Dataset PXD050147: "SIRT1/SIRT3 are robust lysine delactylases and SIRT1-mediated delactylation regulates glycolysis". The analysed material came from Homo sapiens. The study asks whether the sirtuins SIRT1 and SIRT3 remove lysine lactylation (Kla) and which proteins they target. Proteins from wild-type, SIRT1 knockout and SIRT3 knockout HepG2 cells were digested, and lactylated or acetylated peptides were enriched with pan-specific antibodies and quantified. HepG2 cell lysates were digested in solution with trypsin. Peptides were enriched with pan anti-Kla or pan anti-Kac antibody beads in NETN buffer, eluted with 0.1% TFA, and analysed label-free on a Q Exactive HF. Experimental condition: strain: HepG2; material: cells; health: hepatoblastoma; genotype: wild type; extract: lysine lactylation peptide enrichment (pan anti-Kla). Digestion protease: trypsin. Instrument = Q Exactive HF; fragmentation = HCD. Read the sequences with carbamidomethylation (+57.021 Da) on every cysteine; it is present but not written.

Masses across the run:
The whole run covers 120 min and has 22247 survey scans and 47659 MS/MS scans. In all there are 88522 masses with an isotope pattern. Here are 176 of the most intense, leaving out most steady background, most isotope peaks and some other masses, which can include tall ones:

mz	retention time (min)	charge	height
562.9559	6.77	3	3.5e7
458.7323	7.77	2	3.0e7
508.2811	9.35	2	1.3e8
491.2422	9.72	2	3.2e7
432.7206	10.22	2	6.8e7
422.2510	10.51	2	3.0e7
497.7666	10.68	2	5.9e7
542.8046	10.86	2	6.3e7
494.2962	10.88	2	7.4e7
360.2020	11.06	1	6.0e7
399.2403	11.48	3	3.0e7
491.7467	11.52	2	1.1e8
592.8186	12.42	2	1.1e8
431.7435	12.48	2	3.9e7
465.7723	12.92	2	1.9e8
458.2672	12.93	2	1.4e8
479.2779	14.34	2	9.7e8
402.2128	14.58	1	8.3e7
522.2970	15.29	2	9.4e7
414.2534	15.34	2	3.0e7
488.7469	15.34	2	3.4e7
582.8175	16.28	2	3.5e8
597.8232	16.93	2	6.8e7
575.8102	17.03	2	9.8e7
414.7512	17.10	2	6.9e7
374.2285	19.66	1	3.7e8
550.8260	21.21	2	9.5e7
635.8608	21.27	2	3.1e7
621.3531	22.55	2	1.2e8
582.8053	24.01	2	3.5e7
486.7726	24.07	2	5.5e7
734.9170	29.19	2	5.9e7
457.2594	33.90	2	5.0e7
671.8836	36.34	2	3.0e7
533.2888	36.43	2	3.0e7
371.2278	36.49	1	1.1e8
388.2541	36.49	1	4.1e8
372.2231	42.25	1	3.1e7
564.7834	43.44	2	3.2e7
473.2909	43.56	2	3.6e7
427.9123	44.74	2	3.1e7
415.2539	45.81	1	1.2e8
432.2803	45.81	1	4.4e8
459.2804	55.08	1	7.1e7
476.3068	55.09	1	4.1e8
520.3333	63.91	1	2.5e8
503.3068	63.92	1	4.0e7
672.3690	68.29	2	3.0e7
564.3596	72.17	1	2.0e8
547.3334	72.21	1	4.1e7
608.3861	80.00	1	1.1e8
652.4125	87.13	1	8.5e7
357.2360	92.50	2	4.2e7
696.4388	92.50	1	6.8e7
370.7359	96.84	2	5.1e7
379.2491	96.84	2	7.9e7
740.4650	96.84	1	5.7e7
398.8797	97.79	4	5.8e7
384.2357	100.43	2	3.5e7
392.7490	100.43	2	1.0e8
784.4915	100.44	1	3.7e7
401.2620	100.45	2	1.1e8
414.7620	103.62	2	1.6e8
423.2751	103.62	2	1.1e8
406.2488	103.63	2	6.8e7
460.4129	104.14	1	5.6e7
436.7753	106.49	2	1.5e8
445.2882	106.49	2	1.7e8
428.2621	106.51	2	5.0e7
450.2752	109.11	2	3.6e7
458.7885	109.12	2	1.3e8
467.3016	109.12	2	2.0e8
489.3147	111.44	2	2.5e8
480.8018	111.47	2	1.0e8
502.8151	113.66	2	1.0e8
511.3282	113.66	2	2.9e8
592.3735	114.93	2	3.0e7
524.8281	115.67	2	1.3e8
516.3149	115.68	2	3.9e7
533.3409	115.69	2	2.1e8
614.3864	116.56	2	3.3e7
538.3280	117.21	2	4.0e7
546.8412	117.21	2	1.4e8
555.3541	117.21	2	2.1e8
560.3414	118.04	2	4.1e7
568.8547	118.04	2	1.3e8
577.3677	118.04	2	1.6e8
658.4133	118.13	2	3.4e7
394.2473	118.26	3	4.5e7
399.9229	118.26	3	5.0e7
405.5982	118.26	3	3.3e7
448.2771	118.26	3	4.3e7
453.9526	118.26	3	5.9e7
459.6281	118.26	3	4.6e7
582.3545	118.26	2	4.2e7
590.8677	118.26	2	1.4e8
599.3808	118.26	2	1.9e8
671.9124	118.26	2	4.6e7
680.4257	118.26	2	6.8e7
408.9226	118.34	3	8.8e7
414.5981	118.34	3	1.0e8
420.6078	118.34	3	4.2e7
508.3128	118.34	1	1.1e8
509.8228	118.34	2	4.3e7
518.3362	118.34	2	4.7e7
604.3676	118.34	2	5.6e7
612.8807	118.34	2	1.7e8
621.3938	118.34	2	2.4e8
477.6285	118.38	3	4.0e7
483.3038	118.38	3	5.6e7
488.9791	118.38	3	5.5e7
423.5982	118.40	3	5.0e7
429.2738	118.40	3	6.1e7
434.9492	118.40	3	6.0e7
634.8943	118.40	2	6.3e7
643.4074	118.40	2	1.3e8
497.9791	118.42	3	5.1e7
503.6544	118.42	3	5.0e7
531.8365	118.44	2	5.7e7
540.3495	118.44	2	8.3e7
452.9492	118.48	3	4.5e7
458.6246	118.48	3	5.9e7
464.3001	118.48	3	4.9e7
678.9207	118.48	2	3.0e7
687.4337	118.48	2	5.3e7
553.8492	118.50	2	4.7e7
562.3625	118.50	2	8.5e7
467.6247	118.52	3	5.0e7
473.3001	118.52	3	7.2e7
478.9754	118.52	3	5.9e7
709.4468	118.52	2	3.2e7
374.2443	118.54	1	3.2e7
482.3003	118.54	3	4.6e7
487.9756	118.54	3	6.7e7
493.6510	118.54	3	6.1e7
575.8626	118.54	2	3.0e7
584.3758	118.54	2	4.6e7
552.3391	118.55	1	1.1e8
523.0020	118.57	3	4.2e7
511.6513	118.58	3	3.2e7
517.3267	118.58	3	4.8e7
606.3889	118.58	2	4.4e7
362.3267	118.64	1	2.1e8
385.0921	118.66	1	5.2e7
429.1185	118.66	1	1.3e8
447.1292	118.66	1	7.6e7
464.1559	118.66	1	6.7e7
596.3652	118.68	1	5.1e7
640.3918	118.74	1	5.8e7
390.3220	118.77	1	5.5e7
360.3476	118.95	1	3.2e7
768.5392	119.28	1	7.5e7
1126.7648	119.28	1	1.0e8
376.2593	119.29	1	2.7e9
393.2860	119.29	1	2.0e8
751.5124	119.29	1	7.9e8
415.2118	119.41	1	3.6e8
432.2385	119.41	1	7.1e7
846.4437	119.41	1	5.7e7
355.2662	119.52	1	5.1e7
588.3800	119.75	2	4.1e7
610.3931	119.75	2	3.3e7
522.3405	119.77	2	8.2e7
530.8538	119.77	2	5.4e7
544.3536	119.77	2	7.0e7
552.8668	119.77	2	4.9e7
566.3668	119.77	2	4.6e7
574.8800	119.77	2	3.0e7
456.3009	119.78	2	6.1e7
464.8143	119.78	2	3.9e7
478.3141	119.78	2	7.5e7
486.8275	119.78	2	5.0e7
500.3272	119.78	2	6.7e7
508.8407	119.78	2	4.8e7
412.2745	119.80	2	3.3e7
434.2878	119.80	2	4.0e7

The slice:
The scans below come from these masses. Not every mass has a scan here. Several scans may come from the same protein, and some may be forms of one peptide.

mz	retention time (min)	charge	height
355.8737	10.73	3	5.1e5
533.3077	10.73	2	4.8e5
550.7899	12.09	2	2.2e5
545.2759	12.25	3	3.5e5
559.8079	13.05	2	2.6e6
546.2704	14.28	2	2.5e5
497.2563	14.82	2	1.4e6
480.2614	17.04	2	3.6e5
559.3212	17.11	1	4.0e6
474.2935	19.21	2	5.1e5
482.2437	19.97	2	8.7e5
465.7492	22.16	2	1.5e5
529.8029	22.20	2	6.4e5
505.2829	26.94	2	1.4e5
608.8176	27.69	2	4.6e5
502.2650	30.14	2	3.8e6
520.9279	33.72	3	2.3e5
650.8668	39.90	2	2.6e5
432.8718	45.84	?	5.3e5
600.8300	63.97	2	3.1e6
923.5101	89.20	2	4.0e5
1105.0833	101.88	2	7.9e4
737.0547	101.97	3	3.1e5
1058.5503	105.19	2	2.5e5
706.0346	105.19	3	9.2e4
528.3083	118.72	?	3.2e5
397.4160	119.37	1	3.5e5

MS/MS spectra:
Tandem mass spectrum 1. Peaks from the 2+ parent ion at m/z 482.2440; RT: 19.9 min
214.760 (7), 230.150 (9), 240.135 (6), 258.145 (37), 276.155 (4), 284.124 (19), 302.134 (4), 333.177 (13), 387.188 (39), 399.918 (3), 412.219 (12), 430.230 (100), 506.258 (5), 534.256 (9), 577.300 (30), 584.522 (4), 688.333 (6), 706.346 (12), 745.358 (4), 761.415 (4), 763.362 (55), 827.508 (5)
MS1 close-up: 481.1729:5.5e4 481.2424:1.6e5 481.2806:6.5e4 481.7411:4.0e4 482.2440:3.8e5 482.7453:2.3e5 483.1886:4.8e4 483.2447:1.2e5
Explained peaks: a(2) = 230.150, b(2)-H2O = 240.135, b(2) = 258.145, y(2) = 276.155, int(PGE) = 284.124, y(3) = 333.177, b(3) = 387.188, y(4)-H2O = 412.219, y(4) = 430.230, a(4) = 506.258, b(4) = 534.256, y(5) = 577.300, b(6) = 688.333, y(6) = 706.346, y(7)-H2O = 745.358, y(7) = 763.362
Candidate: K(lac)GEFPGEK
ID confidence: high, 90%
Protein: General transcription factor 3C polypeptide 1 (GTF3C1, Q12789)

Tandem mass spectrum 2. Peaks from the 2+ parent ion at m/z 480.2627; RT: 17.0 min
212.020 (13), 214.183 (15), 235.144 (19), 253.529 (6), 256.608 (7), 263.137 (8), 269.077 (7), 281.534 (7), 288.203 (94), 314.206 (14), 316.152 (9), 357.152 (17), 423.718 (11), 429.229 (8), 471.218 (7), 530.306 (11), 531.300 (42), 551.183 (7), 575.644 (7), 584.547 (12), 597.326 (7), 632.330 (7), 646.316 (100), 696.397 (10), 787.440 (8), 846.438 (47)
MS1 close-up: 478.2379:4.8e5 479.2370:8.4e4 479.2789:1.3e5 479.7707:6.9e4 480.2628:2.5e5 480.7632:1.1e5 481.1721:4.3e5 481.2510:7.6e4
Explained peaks: y(2) = 288.203, b(2) = 314.206, int(K(lac)D) = 316.152, y(6)++ = 423.718, b(3) = 429.229, y(5) = 646.316, y(6) = 846.438
Candidate: LK(lac)DQDLR
ID confidence: high, 90%
Protein: U3 small nucleolar RNA-associated protein NOL7 (NOL7, Q9UMY1)

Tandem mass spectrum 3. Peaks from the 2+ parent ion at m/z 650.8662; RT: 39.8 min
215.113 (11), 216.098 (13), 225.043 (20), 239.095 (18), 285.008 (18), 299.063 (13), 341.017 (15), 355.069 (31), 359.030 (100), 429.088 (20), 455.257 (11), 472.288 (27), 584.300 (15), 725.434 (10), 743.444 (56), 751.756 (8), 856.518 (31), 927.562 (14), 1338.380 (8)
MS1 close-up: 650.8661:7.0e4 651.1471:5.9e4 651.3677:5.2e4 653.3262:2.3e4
Explained peaks: y(3)-NH3 = 455.257, y(3) = 472.288, y(6)-H2O = 725.434, y(6) = 743.444, y(7) = 856.518, y(8) = 927.562
Candidate: ASSQALGTIPK(lac)R
ID confidence: low, 40%
Other candidates: something else, low, 60%
Protein: Microspherule protein 1 (MCRS1, Q96EZ8), if the peptide is right

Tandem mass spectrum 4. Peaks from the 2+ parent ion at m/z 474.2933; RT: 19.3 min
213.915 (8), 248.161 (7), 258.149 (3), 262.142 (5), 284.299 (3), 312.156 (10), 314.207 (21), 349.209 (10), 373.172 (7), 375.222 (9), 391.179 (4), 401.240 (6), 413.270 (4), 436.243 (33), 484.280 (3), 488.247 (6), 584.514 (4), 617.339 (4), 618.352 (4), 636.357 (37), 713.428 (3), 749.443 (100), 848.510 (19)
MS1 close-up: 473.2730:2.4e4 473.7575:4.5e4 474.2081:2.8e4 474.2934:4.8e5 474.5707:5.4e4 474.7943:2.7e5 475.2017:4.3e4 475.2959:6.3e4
Explained peaks: y(2) = 248.161, int(LK(lac)) = 314.207, y(3) = 349.209, y(6)++ = 375.222, b(7)++ = 401.240, y(4) = 436.243, y(5)-H2O = 618.352, y(5) = 636.357, y(6) = 749.443, y(7) = 848.510
Candidate: VVLK(lac)STTK
ID confidence: high, 90%
Protein: Chromatin target of PRMT1 protein (CHTOP, Q9Y3Y2)

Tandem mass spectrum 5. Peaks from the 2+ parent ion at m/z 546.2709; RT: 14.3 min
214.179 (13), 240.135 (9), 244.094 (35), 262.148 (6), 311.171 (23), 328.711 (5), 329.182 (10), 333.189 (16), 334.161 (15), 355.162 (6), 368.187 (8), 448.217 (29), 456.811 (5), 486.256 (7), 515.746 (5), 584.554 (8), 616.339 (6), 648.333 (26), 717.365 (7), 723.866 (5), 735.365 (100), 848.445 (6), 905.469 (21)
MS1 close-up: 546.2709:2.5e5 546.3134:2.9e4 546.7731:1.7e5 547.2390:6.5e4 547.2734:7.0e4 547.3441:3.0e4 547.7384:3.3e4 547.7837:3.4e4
Explained peaks: b(3) = 244.094, y(2) = 262.148, y(3) = 333.189, y(6)++ = 368.187, y(4) = 448.217, y(5) = 648.333, y(6) = 735.365, y(7) = 848.445, y(8) = 905.469
Candidate: ADGLSK(lac)DASR
ID confidence: high, 90%
Protein: Helicase-like transcription factor (HLTF, Q14527)

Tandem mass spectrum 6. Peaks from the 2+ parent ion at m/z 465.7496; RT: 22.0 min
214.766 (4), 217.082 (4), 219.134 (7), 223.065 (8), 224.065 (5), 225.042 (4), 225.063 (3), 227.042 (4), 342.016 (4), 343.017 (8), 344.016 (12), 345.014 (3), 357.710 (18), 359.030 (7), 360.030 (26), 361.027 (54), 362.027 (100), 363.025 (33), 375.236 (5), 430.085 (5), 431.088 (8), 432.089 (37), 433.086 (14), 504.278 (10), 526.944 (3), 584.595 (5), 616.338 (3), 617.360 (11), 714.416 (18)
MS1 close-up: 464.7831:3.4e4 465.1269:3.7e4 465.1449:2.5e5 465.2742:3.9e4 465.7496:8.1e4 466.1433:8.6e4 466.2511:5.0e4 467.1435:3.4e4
Explained peaks: b(2) = 217.082, y(5)++ = 357.710, y(2) = 375.236, y(3) = 504.278, y(4) = 617.360, y(5) = 714.416
Candidate: TDPLEK(lac)R
ID confidence: high, 90%
Protein: Zinc finger protein ubi-d4 (DPF2, Q92785)

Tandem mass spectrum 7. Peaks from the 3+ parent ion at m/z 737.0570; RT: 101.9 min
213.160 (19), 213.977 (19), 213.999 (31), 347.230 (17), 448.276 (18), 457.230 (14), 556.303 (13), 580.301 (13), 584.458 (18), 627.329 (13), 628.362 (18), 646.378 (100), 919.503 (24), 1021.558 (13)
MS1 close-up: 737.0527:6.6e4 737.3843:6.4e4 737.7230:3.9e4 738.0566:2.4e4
Explained peaks: b(2) = 213.160, y(2) = 347.230, y(3) = 448.276, b(4) = 457.230, b(5) = 556.303, b(6) = 627.329, y(5)-H2O = 628.362, y(5) = 646.378, y(8) = 919.503
Candidate: VIEDVAFACALTSSVPTTK(lac)K
ID confidence: low, 40%
Other candidates: something else, low, 60%
Protein: Helicase-like transcription factor (HLTF, Q14527), if the peptide is right

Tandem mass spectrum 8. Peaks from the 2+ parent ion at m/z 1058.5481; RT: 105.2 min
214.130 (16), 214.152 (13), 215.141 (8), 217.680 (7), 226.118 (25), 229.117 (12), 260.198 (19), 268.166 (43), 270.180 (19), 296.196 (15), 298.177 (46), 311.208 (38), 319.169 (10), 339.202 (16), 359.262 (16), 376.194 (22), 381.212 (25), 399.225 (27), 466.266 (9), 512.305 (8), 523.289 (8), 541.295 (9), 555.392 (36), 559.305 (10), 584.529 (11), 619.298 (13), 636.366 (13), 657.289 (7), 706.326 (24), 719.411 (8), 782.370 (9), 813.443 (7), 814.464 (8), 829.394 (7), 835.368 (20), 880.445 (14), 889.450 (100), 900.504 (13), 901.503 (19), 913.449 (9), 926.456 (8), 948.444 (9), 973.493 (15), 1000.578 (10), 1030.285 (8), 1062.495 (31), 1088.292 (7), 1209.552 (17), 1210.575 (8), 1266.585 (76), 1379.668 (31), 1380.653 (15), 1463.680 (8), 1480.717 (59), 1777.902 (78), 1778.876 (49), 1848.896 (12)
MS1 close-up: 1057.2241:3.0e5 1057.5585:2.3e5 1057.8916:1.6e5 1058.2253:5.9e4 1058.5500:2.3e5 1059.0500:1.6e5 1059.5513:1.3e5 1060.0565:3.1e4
Explained peaks: y(2)-H2O = 214.130, int(TL) = 215.141, int(GPA) = 226.118, b(3) = 268.166, int(PK(lac)-CO) = 270.180, int(PK(lac)) = 298.177, a(4) = 311.208, y(3) = 319.169, b(4) = 339.202, y(4) = 376.194, int(PK(lac)T-H2O) = 381.212, int(PK(lac)T) = 399.225, int(PAPK(lac)) = 466.266, int(PK(lac)TL) = 512.305, y(6) = 619.298, b(6) = 636.366, y(7) = 706.326, b(7)-H2O = 719.411, y(8) = 835.368, y(16)-H2O++ = 880.445, y(16)++ = 889.450, y(9) = 948.444, y(18)++ = 973.493, y(10) = 1062.495, y(11) = 1209.552, y(12) = 1266.585, y(13) = 1379.668, y(14)-NH3 = 1463.680, y(14) = 1480.717, y(16) = 1777.902
Candidate: LGPAPK(lac)TLGFNLESGWGSGR
ID confidence: high, 90%
Protein: Helicase-like transcription factor (HLTF, Q14527)

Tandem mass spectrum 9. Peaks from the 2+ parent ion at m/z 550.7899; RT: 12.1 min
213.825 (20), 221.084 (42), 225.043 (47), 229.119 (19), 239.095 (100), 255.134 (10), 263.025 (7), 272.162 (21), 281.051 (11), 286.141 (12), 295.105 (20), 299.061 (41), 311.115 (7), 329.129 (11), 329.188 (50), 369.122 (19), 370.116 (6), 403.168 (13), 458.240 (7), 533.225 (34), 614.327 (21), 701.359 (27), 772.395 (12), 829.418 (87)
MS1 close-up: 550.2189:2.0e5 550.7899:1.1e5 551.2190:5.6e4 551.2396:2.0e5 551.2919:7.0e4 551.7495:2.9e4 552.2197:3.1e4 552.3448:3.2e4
Explained peaks: b(2)-NH3 = 255.134, b(2) = 272.162, int(GVE) = 286.141, b(3) = 329.188, y(4) = 458.240, y(6) = 614.327, y(7) = 701.359, b(8) = 772.395, y(9) = 829.418
Candidate: AK(lac)GASGVEPGR
ID confidence: high, 90%
Protein: Microspherule protein 1 (MCRS1, Q96EZ8)

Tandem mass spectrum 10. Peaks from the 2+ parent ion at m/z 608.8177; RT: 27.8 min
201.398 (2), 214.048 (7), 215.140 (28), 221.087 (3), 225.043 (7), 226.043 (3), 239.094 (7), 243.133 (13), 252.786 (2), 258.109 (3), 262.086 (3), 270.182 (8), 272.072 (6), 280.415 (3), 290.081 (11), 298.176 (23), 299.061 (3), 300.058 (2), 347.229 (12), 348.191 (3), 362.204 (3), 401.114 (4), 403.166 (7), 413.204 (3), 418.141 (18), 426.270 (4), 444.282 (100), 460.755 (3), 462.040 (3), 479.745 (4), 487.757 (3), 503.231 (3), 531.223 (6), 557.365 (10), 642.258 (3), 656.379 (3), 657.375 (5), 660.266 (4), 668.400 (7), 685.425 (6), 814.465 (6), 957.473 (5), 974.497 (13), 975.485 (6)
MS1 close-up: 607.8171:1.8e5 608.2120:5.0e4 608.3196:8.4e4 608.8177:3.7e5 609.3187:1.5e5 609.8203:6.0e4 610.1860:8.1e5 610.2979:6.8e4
Explained peaks: a(2) = 215.140, b(2) = 243.133, int(EQ) = 258.109, int(EC-CO) = 262.086, int(PK(lac)-CO) = 270.182, int(EC-H2O) = 272.072, int(EC) = 290.081, int(PK(lac)) = 298.176, y(2) = 347.229, b(3) = 403.166, int(CEQ) = 418.141, y(3)-H2O = 426.270, y(3) = 444.282, y(7)++ = 487.757, int(CEQI) = 531.223, y(4) = 557.365, b(5)-H2O = 642.258, b(5) = 660.266, y(5)-NH3 = 668.400, y(5) = 685.425, y(6) = 814.465, y(7)-NH3 = 957.473, y(7) = 974.497
Candidate: LECEQIPK(lac)K
ID confidence: high, 85%
Other candidates: something else, very low, 15%
Protein: Zinc finger CCCH domain-containing protein 8 (ZC3H8, Q8N5P1)

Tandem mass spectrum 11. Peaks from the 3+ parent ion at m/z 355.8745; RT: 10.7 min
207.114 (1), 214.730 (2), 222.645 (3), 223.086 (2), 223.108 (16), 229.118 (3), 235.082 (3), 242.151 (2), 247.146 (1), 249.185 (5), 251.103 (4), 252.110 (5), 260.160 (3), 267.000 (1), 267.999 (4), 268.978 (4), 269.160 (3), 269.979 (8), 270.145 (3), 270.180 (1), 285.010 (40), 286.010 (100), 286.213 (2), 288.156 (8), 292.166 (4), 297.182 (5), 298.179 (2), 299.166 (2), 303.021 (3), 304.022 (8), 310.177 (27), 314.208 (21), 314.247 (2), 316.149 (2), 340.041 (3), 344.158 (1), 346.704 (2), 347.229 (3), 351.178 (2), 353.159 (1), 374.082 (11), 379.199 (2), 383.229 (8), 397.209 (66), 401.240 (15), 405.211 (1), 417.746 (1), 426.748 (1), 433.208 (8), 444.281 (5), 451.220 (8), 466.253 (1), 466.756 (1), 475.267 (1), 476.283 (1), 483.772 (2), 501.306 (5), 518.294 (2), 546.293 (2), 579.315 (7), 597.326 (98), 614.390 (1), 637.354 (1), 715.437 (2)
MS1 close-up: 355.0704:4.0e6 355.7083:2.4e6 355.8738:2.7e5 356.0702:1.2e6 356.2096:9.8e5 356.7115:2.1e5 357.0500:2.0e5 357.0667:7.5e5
Explained peaks: y(3)++ = 222.645, y(2) = 347.229, b(3) = 351.178, y(7)-H2O++ = 417.746, y(7)++ = 426.748, y(3) = 444.281, y(8)++ = 483.772, y(4) = 501.306, y(5) = 614.390, y(6) = 715.437
Candidate: VNHTLGPK(lac)K
ID confidence: very low, 35%
Other candidates: something else, moderate, 65%
Protein: General transcription factor 3C polypeptide 1 (GTF3C1, Q12789), if the peptide is right

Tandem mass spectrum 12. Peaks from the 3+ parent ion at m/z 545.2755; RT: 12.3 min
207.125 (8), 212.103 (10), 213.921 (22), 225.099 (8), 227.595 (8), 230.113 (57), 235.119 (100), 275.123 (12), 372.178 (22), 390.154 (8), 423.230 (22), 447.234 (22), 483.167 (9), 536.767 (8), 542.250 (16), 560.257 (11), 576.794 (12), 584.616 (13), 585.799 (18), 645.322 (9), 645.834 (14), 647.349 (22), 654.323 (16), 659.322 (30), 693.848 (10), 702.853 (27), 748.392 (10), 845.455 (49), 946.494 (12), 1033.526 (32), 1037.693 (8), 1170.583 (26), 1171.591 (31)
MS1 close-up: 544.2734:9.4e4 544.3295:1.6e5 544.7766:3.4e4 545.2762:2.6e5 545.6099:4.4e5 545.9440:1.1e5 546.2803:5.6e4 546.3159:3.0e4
Explained peaks: int(PH-CO) = 207.125, b(2)-H2O = 212.103, int(HS) = 225.099, b(2) = 230.113, int(PH) = 235.119, int(HH) = 275.123, int(PHH) = 372.178, y(7)++ = 423.230, y(4) = 447.234, int(PHHST) = 560.257, y(10)-H2O++ = 576.794, y(10)++ = 585.799, y(11)-H2O++ = 645.322, y(5) = 647.349, y(11)++ = 654.323, y(12)-H2O++ = 693.848, y(12)++ = 702.853, y(6) = 748.392, y(7) = 845.455, y(8) = 946.494, y(9) = 1033.526, y(10) = 1170.583, y(10) isotope = 1171.591
Candidate: TQPHHSTPTK(lac)GGWK
ID confidence: high, 90%
Protein: General transcription factor 3C polypeptide 1 (GTF3C1, Q12789)

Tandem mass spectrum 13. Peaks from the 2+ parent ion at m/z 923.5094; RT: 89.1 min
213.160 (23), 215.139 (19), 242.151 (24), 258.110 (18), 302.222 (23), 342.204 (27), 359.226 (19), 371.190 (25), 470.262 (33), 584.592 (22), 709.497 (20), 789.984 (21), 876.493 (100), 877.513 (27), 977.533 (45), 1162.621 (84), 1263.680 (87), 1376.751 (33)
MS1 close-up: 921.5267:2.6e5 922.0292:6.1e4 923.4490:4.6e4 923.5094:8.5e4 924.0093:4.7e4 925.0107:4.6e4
Explained peaks: b(2) = 213.160, int(LT) = 215.139, int(QL) = 242.151, int(EQ) = 258.110, b(3) = 342.204, int(LEQ) = 371.190, b(4) = 470.262, y(7) = 876.493, y(8) = 977.533, y(10) = 1162.621, y(11) = 1263.680, y(12) = 1376.751
Candidate: VLEQLTGQTPVFSK(lac)AR
ID confidence: low, 40%
Other candidates: something else, low, 60%
Protein: Large ribosomal subunit protein uL5 (RPL11, P62913), if the peptide is right

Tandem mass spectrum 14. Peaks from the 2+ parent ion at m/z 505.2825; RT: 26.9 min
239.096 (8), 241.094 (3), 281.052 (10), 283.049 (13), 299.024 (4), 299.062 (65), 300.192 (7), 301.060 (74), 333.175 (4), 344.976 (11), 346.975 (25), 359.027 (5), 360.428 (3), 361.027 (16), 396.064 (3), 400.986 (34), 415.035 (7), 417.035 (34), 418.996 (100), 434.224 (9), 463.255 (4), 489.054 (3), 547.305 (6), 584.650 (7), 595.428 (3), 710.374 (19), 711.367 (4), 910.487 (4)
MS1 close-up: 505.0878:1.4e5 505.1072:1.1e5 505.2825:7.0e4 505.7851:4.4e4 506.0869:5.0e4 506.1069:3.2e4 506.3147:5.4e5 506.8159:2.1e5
Explained peaks: b(2) = 300.192, y(3) = 333.175, y(4) = 434.224, b(3) = 463.255, y(5) = 547.305, y(6) = 710.374, y(7) = 910.487
Candidate: VK(lac)YLTGEK
ID confidence: low, 40%
Other candidates: something else, low, 60%
Protein: Egl nine homolog 1 (EGLN1, Q9GZT9), if the peptide is right

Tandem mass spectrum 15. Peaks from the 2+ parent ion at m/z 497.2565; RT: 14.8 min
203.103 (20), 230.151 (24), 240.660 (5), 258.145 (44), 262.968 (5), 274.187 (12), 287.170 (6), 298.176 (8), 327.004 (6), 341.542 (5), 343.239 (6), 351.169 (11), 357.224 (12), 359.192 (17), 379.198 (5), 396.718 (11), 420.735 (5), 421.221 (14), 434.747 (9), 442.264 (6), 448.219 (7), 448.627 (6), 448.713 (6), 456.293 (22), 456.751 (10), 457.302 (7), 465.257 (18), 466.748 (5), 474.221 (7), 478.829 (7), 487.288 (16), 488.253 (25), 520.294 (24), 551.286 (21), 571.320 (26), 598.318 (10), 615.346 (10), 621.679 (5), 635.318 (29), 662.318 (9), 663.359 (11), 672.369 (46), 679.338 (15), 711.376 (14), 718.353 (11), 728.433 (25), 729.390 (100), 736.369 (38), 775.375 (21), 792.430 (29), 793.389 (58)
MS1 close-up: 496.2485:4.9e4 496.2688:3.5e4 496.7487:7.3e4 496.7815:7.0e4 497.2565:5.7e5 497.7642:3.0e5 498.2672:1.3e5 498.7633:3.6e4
Explained peaks: a(2) = 230.151, b(2) = 258.145, y(2) = 274.187, y(3)-CH4SO = 357.224, b(3) = 359.192, y(3) = 421.221, y(4)-CH4SO = 456.293, prec-CH4SO++ = 465.257, b(4) = 474.221, prec-H2O++ = 488.253, y(4) = 520.294, y(5)-CH4SO = 571.320, y(5) = 635.318, y(6)-CH4SO = 672.369, y(6)-H2O = 718.353, y(7)-CH4SO = 729.390, y(6) = 736.369, y(7)-H2O = 775.375, y(7) = 793.389
Candidate: K(lac)GTDVM(ox)VR
ID confidence: high, 90%
Protein: General transcription factor 3C polypeptide 1 (GTF3C1, Q12789)

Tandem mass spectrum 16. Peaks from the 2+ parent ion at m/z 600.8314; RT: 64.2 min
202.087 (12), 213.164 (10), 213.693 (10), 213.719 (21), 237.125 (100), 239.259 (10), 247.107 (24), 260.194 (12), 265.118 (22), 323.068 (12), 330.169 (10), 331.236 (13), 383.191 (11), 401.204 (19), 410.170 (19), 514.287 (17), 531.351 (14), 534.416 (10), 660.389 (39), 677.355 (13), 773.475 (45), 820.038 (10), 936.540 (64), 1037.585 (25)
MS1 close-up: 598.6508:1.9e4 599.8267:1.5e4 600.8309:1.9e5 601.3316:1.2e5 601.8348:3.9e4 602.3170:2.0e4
Explained peaks: a(2) = 237.125, b(2)-H2O = 247.107, y(2) = 260.194, b(2) = 265.118, y(3) = 331.236, int(EK(lac)A-H2O) = 383.191, int(EK(lac)A) = 401.204, b(3)-H2O = 410.170, int(LEK(lac)A) = 514.287, y(4) = 531.351, y(5) = 660.389, y(6) = 773.475, y(7) = 936.540, y(8) = 1037.585
Candidate: YTYLEK(lac)AIK
ID confidence: high, 90%
Protein: Ubiquitin carboxyl-terminal hydrolase 7 (USP7, Q93009)

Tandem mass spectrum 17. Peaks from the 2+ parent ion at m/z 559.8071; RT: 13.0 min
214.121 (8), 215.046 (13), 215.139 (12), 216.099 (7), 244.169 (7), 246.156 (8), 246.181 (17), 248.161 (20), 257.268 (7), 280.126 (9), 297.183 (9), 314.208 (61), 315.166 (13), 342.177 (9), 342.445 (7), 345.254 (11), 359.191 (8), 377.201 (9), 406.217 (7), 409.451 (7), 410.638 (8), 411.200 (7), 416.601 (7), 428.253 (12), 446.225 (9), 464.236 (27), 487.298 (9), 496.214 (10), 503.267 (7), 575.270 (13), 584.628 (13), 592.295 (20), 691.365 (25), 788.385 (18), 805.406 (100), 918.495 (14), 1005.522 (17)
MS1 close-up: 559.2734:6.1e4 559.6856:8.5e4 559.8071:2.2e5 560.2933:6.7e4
Explained peaks: int(NV) = 214.121, int(QS) = 216.099, y(2) = 248.161, b(2)-NH3 = 297.183, b(2) = 314.208, int(K(lac)N) = 315.166, int(NVQ) = 342.177, y(3)-H2O = 359.191, y(3) = 377.201, b(3) = 428.253, y(4)-H2O = 446.225, y(4) = 464.236, y(8)++ = 503.267, y(5)-NH3 = 575.270, y(5) = 592.295, y(6) = 691.365, y(7)-NH3 = 788.385, y(7) = 805.406, y(8) = 1005.522
Candidate: LK(lac)NVQSETK
ID confidence: high, 90%
Protein: Helicase-like transcription factor (HLTF, Q14527)

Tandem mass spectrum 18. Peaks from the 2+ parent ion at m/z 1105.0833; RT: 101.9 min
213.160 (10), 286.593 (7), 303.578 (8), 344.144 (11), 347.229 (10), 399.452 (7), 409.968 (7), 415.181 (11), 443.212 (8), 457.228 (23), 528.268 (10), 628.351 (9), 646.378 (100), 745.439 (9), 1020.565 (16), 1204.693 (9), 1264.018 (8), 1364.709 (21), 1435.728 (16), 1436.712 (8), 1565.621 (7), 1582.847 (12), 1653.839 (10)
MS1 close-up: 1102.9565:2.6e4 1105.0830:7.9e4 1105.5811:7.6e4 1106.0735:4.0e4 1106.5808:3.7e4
Explained peaks: b(2) = 213.160, int(EDV) = 344.144, y(2) = 347.229, int(EDVA) = 415.181, b(4) = 457.228, y(5) = 646.378, y(6) = 745.439, y(9) = 1020.565, y(11) = 1204.693, y(12) = 1364.709, y(13) = 1435.728, y(15) = 1653.839
Candidate: VIEDVAFACALTSSVPTTK(lac)K
ID confidence: high, 90%
Protein: Helicase-like transcription factor (HLTF, Q14527)

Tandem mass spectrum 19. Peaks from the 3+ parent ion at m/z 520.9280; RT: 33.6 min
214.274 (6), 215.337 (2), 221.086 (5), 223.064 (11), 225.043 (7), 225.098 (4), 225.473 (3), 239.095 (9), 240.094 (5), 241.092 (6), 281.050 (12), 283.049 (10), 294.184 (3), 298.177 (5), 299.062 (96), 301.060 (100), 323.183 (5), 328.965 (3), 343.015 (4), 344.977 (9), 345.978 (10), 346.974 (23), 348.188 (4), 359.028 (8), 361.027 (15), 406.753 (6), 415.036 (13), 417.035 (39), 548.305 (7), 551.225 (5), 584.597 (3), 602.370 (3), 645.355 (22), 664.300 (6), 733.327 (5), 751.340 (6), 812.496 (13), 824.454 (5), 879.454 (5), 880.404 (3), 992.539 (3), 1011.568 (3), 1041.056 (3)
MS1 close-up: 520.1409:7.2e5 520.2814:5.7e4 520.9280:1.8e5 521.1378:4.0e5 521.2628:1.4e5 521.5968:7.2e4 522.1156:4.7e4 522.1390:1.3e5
Explained peaks: y(5)++ = 323.183, y(3) = 348.188, y(4) = 548.305, b(6)-H2O = 551.225, y(5) = 645.355, b(7)-H2O = 664.300, b(8)-H2O = 751.340, y(7) = 879.454, y(8) = 992.539
Candidate: ESGASHLSFPK(lac)NSK
ID confidence: low, 40%
Other candidates: something else, low, 60%
Protein: BUD13 homolog (BUD13, Q9BRD0), if the peptide is right

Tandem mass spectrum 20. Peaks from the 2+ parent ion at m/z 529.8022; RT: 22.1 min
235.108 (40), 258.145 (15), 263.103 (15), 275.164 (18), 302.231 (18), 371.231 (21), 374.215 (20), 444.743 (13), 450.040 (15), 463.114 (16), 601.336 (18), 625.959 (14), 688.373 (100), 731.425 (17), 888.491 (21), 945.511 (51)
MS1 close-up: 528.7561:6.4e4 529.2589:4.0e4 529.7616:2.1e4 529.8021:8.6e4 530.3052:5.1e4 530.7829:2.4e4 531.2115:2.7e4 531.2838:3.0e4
Explained peaks: int(GK(lac)) = 258.145, b(3) = 371.231, y(3) = 374.215, y(7)++ = 444.743, y(5) = 601.336, y(6) = 688.373, y(7) = 888.491, y(8) = 945.511
Candidate: LGK(lac)SNIQAR
ID confidence: high, 90%
Protein: Chromatin target of PRMT1 protein (CHTOP, Q9Y3Y2)

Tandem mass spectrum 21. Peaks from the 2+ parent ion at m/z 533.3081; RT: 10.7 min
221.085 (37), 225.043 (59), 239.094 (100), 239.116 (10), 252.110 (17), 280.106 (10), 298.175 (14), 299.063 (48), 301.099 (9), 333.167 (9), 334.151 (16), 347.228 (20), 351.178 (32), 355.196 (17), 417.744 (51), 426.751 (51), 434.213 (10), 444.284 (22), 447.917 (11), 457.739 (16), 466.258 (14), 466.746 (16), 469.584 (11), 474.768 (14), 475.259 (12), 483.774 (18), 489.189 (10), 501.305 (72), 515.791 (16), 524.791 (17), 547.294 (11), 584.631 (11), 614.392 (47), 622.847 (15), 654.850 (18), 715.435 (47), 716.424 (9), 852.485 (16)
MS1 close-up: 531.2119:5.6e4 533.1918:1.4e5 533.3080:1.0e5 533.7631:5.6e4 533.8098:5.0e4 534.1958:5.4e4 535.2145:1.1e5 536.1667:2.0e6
Explained peaks: int(HT) = 239.116, int(NH) = 252.110, int(PK(lac)) = 298.175, b(3)-H2O = 333.167, b(3)-NH3 = 334.151, y(2) = 347.228, b(3) = 351.178, int(GPK(lac)) = 355.196, y(7)-H2O++ = 417.744, y(7)++ = 426.751, b(4)-H2O = 434.213, y(3) = 444.284, y(8)-H2O++ = 474.768, y(8)-NH3++ = 475.259, y(8)++ = 483.774, y(4) = 501.305, prec-NH3++ = 524.791, b(5)-H2O = 547.294, y(5) = 614.392, y(6) = 715.435, y(7) = 852.485
Candidate: VNHTLGPK(lac)K
ID confidence: high, 85%
Other candidates: something else, very low, 15%
Protein: General transcription factor 3C polypeptide 1 (GTF3C1, Q12789)

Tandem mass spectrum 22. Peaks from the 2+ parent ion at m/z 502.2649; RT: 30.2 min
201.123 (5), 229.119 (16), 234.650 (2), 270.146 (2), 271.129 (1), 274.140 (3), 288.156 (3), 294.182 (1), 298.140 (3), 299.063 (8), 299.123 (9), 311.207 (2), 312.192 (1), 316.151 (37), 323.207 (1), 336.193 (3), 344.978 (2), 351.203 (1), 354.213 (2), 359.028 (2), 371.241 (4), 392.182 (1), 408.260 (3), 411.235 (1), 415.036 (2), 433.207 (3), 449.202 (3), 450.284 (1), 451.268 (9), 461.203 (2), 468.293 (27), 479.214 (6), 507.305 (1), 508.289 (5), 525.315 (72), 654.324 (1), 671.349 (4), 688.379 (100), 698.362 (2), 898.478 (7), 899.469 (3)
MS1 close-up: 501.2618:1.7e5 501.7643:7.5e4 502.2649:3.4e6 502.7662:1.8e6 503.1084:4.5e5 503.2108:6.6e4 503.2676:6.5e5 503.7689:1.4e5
Explained peaks: y(4)++ = 234.650, a(2) = 288.156, int(PPV) = 294.182, b(2)-H2O = 298.140, b(2)-NH3 = 299.123, b(2) = 316.151, int(GPPV) = 351.203, y(3)-NH3 = 354.213, y(3) = 371.241, y(4)-H2O = 450.284, y(4)-NH3 = 451.268, b(3)-H2O = 461.203, y(4) = 468.293, b(3) = 479.214, y(5)-NH3 = 508.289, y(5) = 525.315, y(6)-NH3 = 671.349, y(6) = 688.379
Candidate: DK(lac)YGPPVR
ID confidence: high, 90%
Protein: Serine/arginine-rich splicing factor 6 (SRSF6, Q13247)

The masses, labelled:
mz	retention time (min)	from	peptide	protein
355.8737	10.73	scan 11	VNHTLGPK(lac)K (only a guess)	GTF3C1, if the peptide is right
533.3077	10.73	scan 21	VNHTLGPK(lac)K	GTF3C1
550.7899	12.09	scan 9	AK(lac)GASGVEPGR	MCRS1
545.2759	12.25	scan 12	TQPHHSTPTK(lac)GGWK	GTF3C1
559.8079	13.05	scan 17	LK(lac)NVQSETK	HLTF
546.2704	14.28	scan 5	ADGLSK(lac)DASR	HLTF
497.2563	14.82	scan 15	K(lac)GTDVM(ox)VR	GTF3C1
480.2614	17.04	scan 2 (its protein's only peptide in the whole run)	LK(lac)DQDLR	NOL7 (rests on one peptide)
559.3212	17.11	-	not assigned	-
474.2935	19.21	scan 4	VVLK(lac)STTK	CHTOP
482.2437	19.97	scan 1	K(lac)GEFPGEK	GTF3C1
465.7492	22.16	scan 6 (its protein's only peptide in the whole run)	TDPLEK(lac)R	DPF2 (rests on one peptide)
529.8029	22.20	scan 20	LGK(lac)SNIQAR	CHTOP
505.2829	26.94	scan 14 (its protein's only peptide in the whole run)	VK(lac)YLTGEK (only a guess)	EGLN1, if the peptide is right (rests on one peptide)
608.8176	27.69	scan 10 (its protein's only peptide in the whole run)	LECEQIPK(lac)K	ZC3H8 (rests on one peptide)
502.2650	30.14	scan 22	DK(lac)YGPPVR	SRSF6
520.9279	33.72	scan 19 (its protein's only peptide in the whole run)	ESGASHLSFPK(lac)NSK (only a guess)	BUD13, if the peptide is right (rests on one peptide)
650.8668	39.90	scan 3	ASSQALGTIPK(lac)R (only a guess)	MCRS1, if the peptide is right
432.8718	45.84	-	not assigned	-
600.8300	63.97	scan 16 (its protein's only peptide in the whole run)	YTYLEK(lac)AIK	USP7 (rests on one peptide)
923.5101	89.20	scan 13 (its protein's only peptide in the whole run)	VLEQLTGQTPVFSK(lac)AR (only a guess)	RPL11, if the peptide is right (rests on one peptide)
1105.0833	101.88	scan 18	VIEDVAFACALTSSVPTTK(lac)K	HLTF
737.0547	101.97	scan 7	VIEDVAFACALTSSVPTTK(lac)K (only a guess)	HLTF, if the peptide is right
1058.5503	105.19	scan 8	LGPAPK(lac)TLGFNLESGWGSGR	HLTF
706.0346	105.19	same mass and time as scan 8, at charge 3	LGPAPK(lac)TLGFNLESGWGSGR	HLTF
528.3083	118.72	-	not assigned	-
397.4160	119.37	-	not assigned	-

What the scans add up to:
- Scans 1, 12, 15 and 21: 4 peptides of General transcription factor 3C polypeptide 1 (GTF3C1, Q12789). These scans cover residues 324-331, 508-521, 1233-1240 and 1482-1490 of its 2109 residues. Scan 11 may belong here too.
- Scans 4 and 20: 2 peptides of Chromatin target of PRMT1 protein (CHTOP, Q9Y3Y2). These scans cover residues 9-16 and 79-87 of its 248 residues.
- Scans 5, 8, 17 and 18: 4 peptides of Helicase-like transcription factor (HLTF, Q14527). These scans cover residues 171-190, 350-359, 416-424 and 434-453 of its 1009 residues. Scan 7 may belong here too.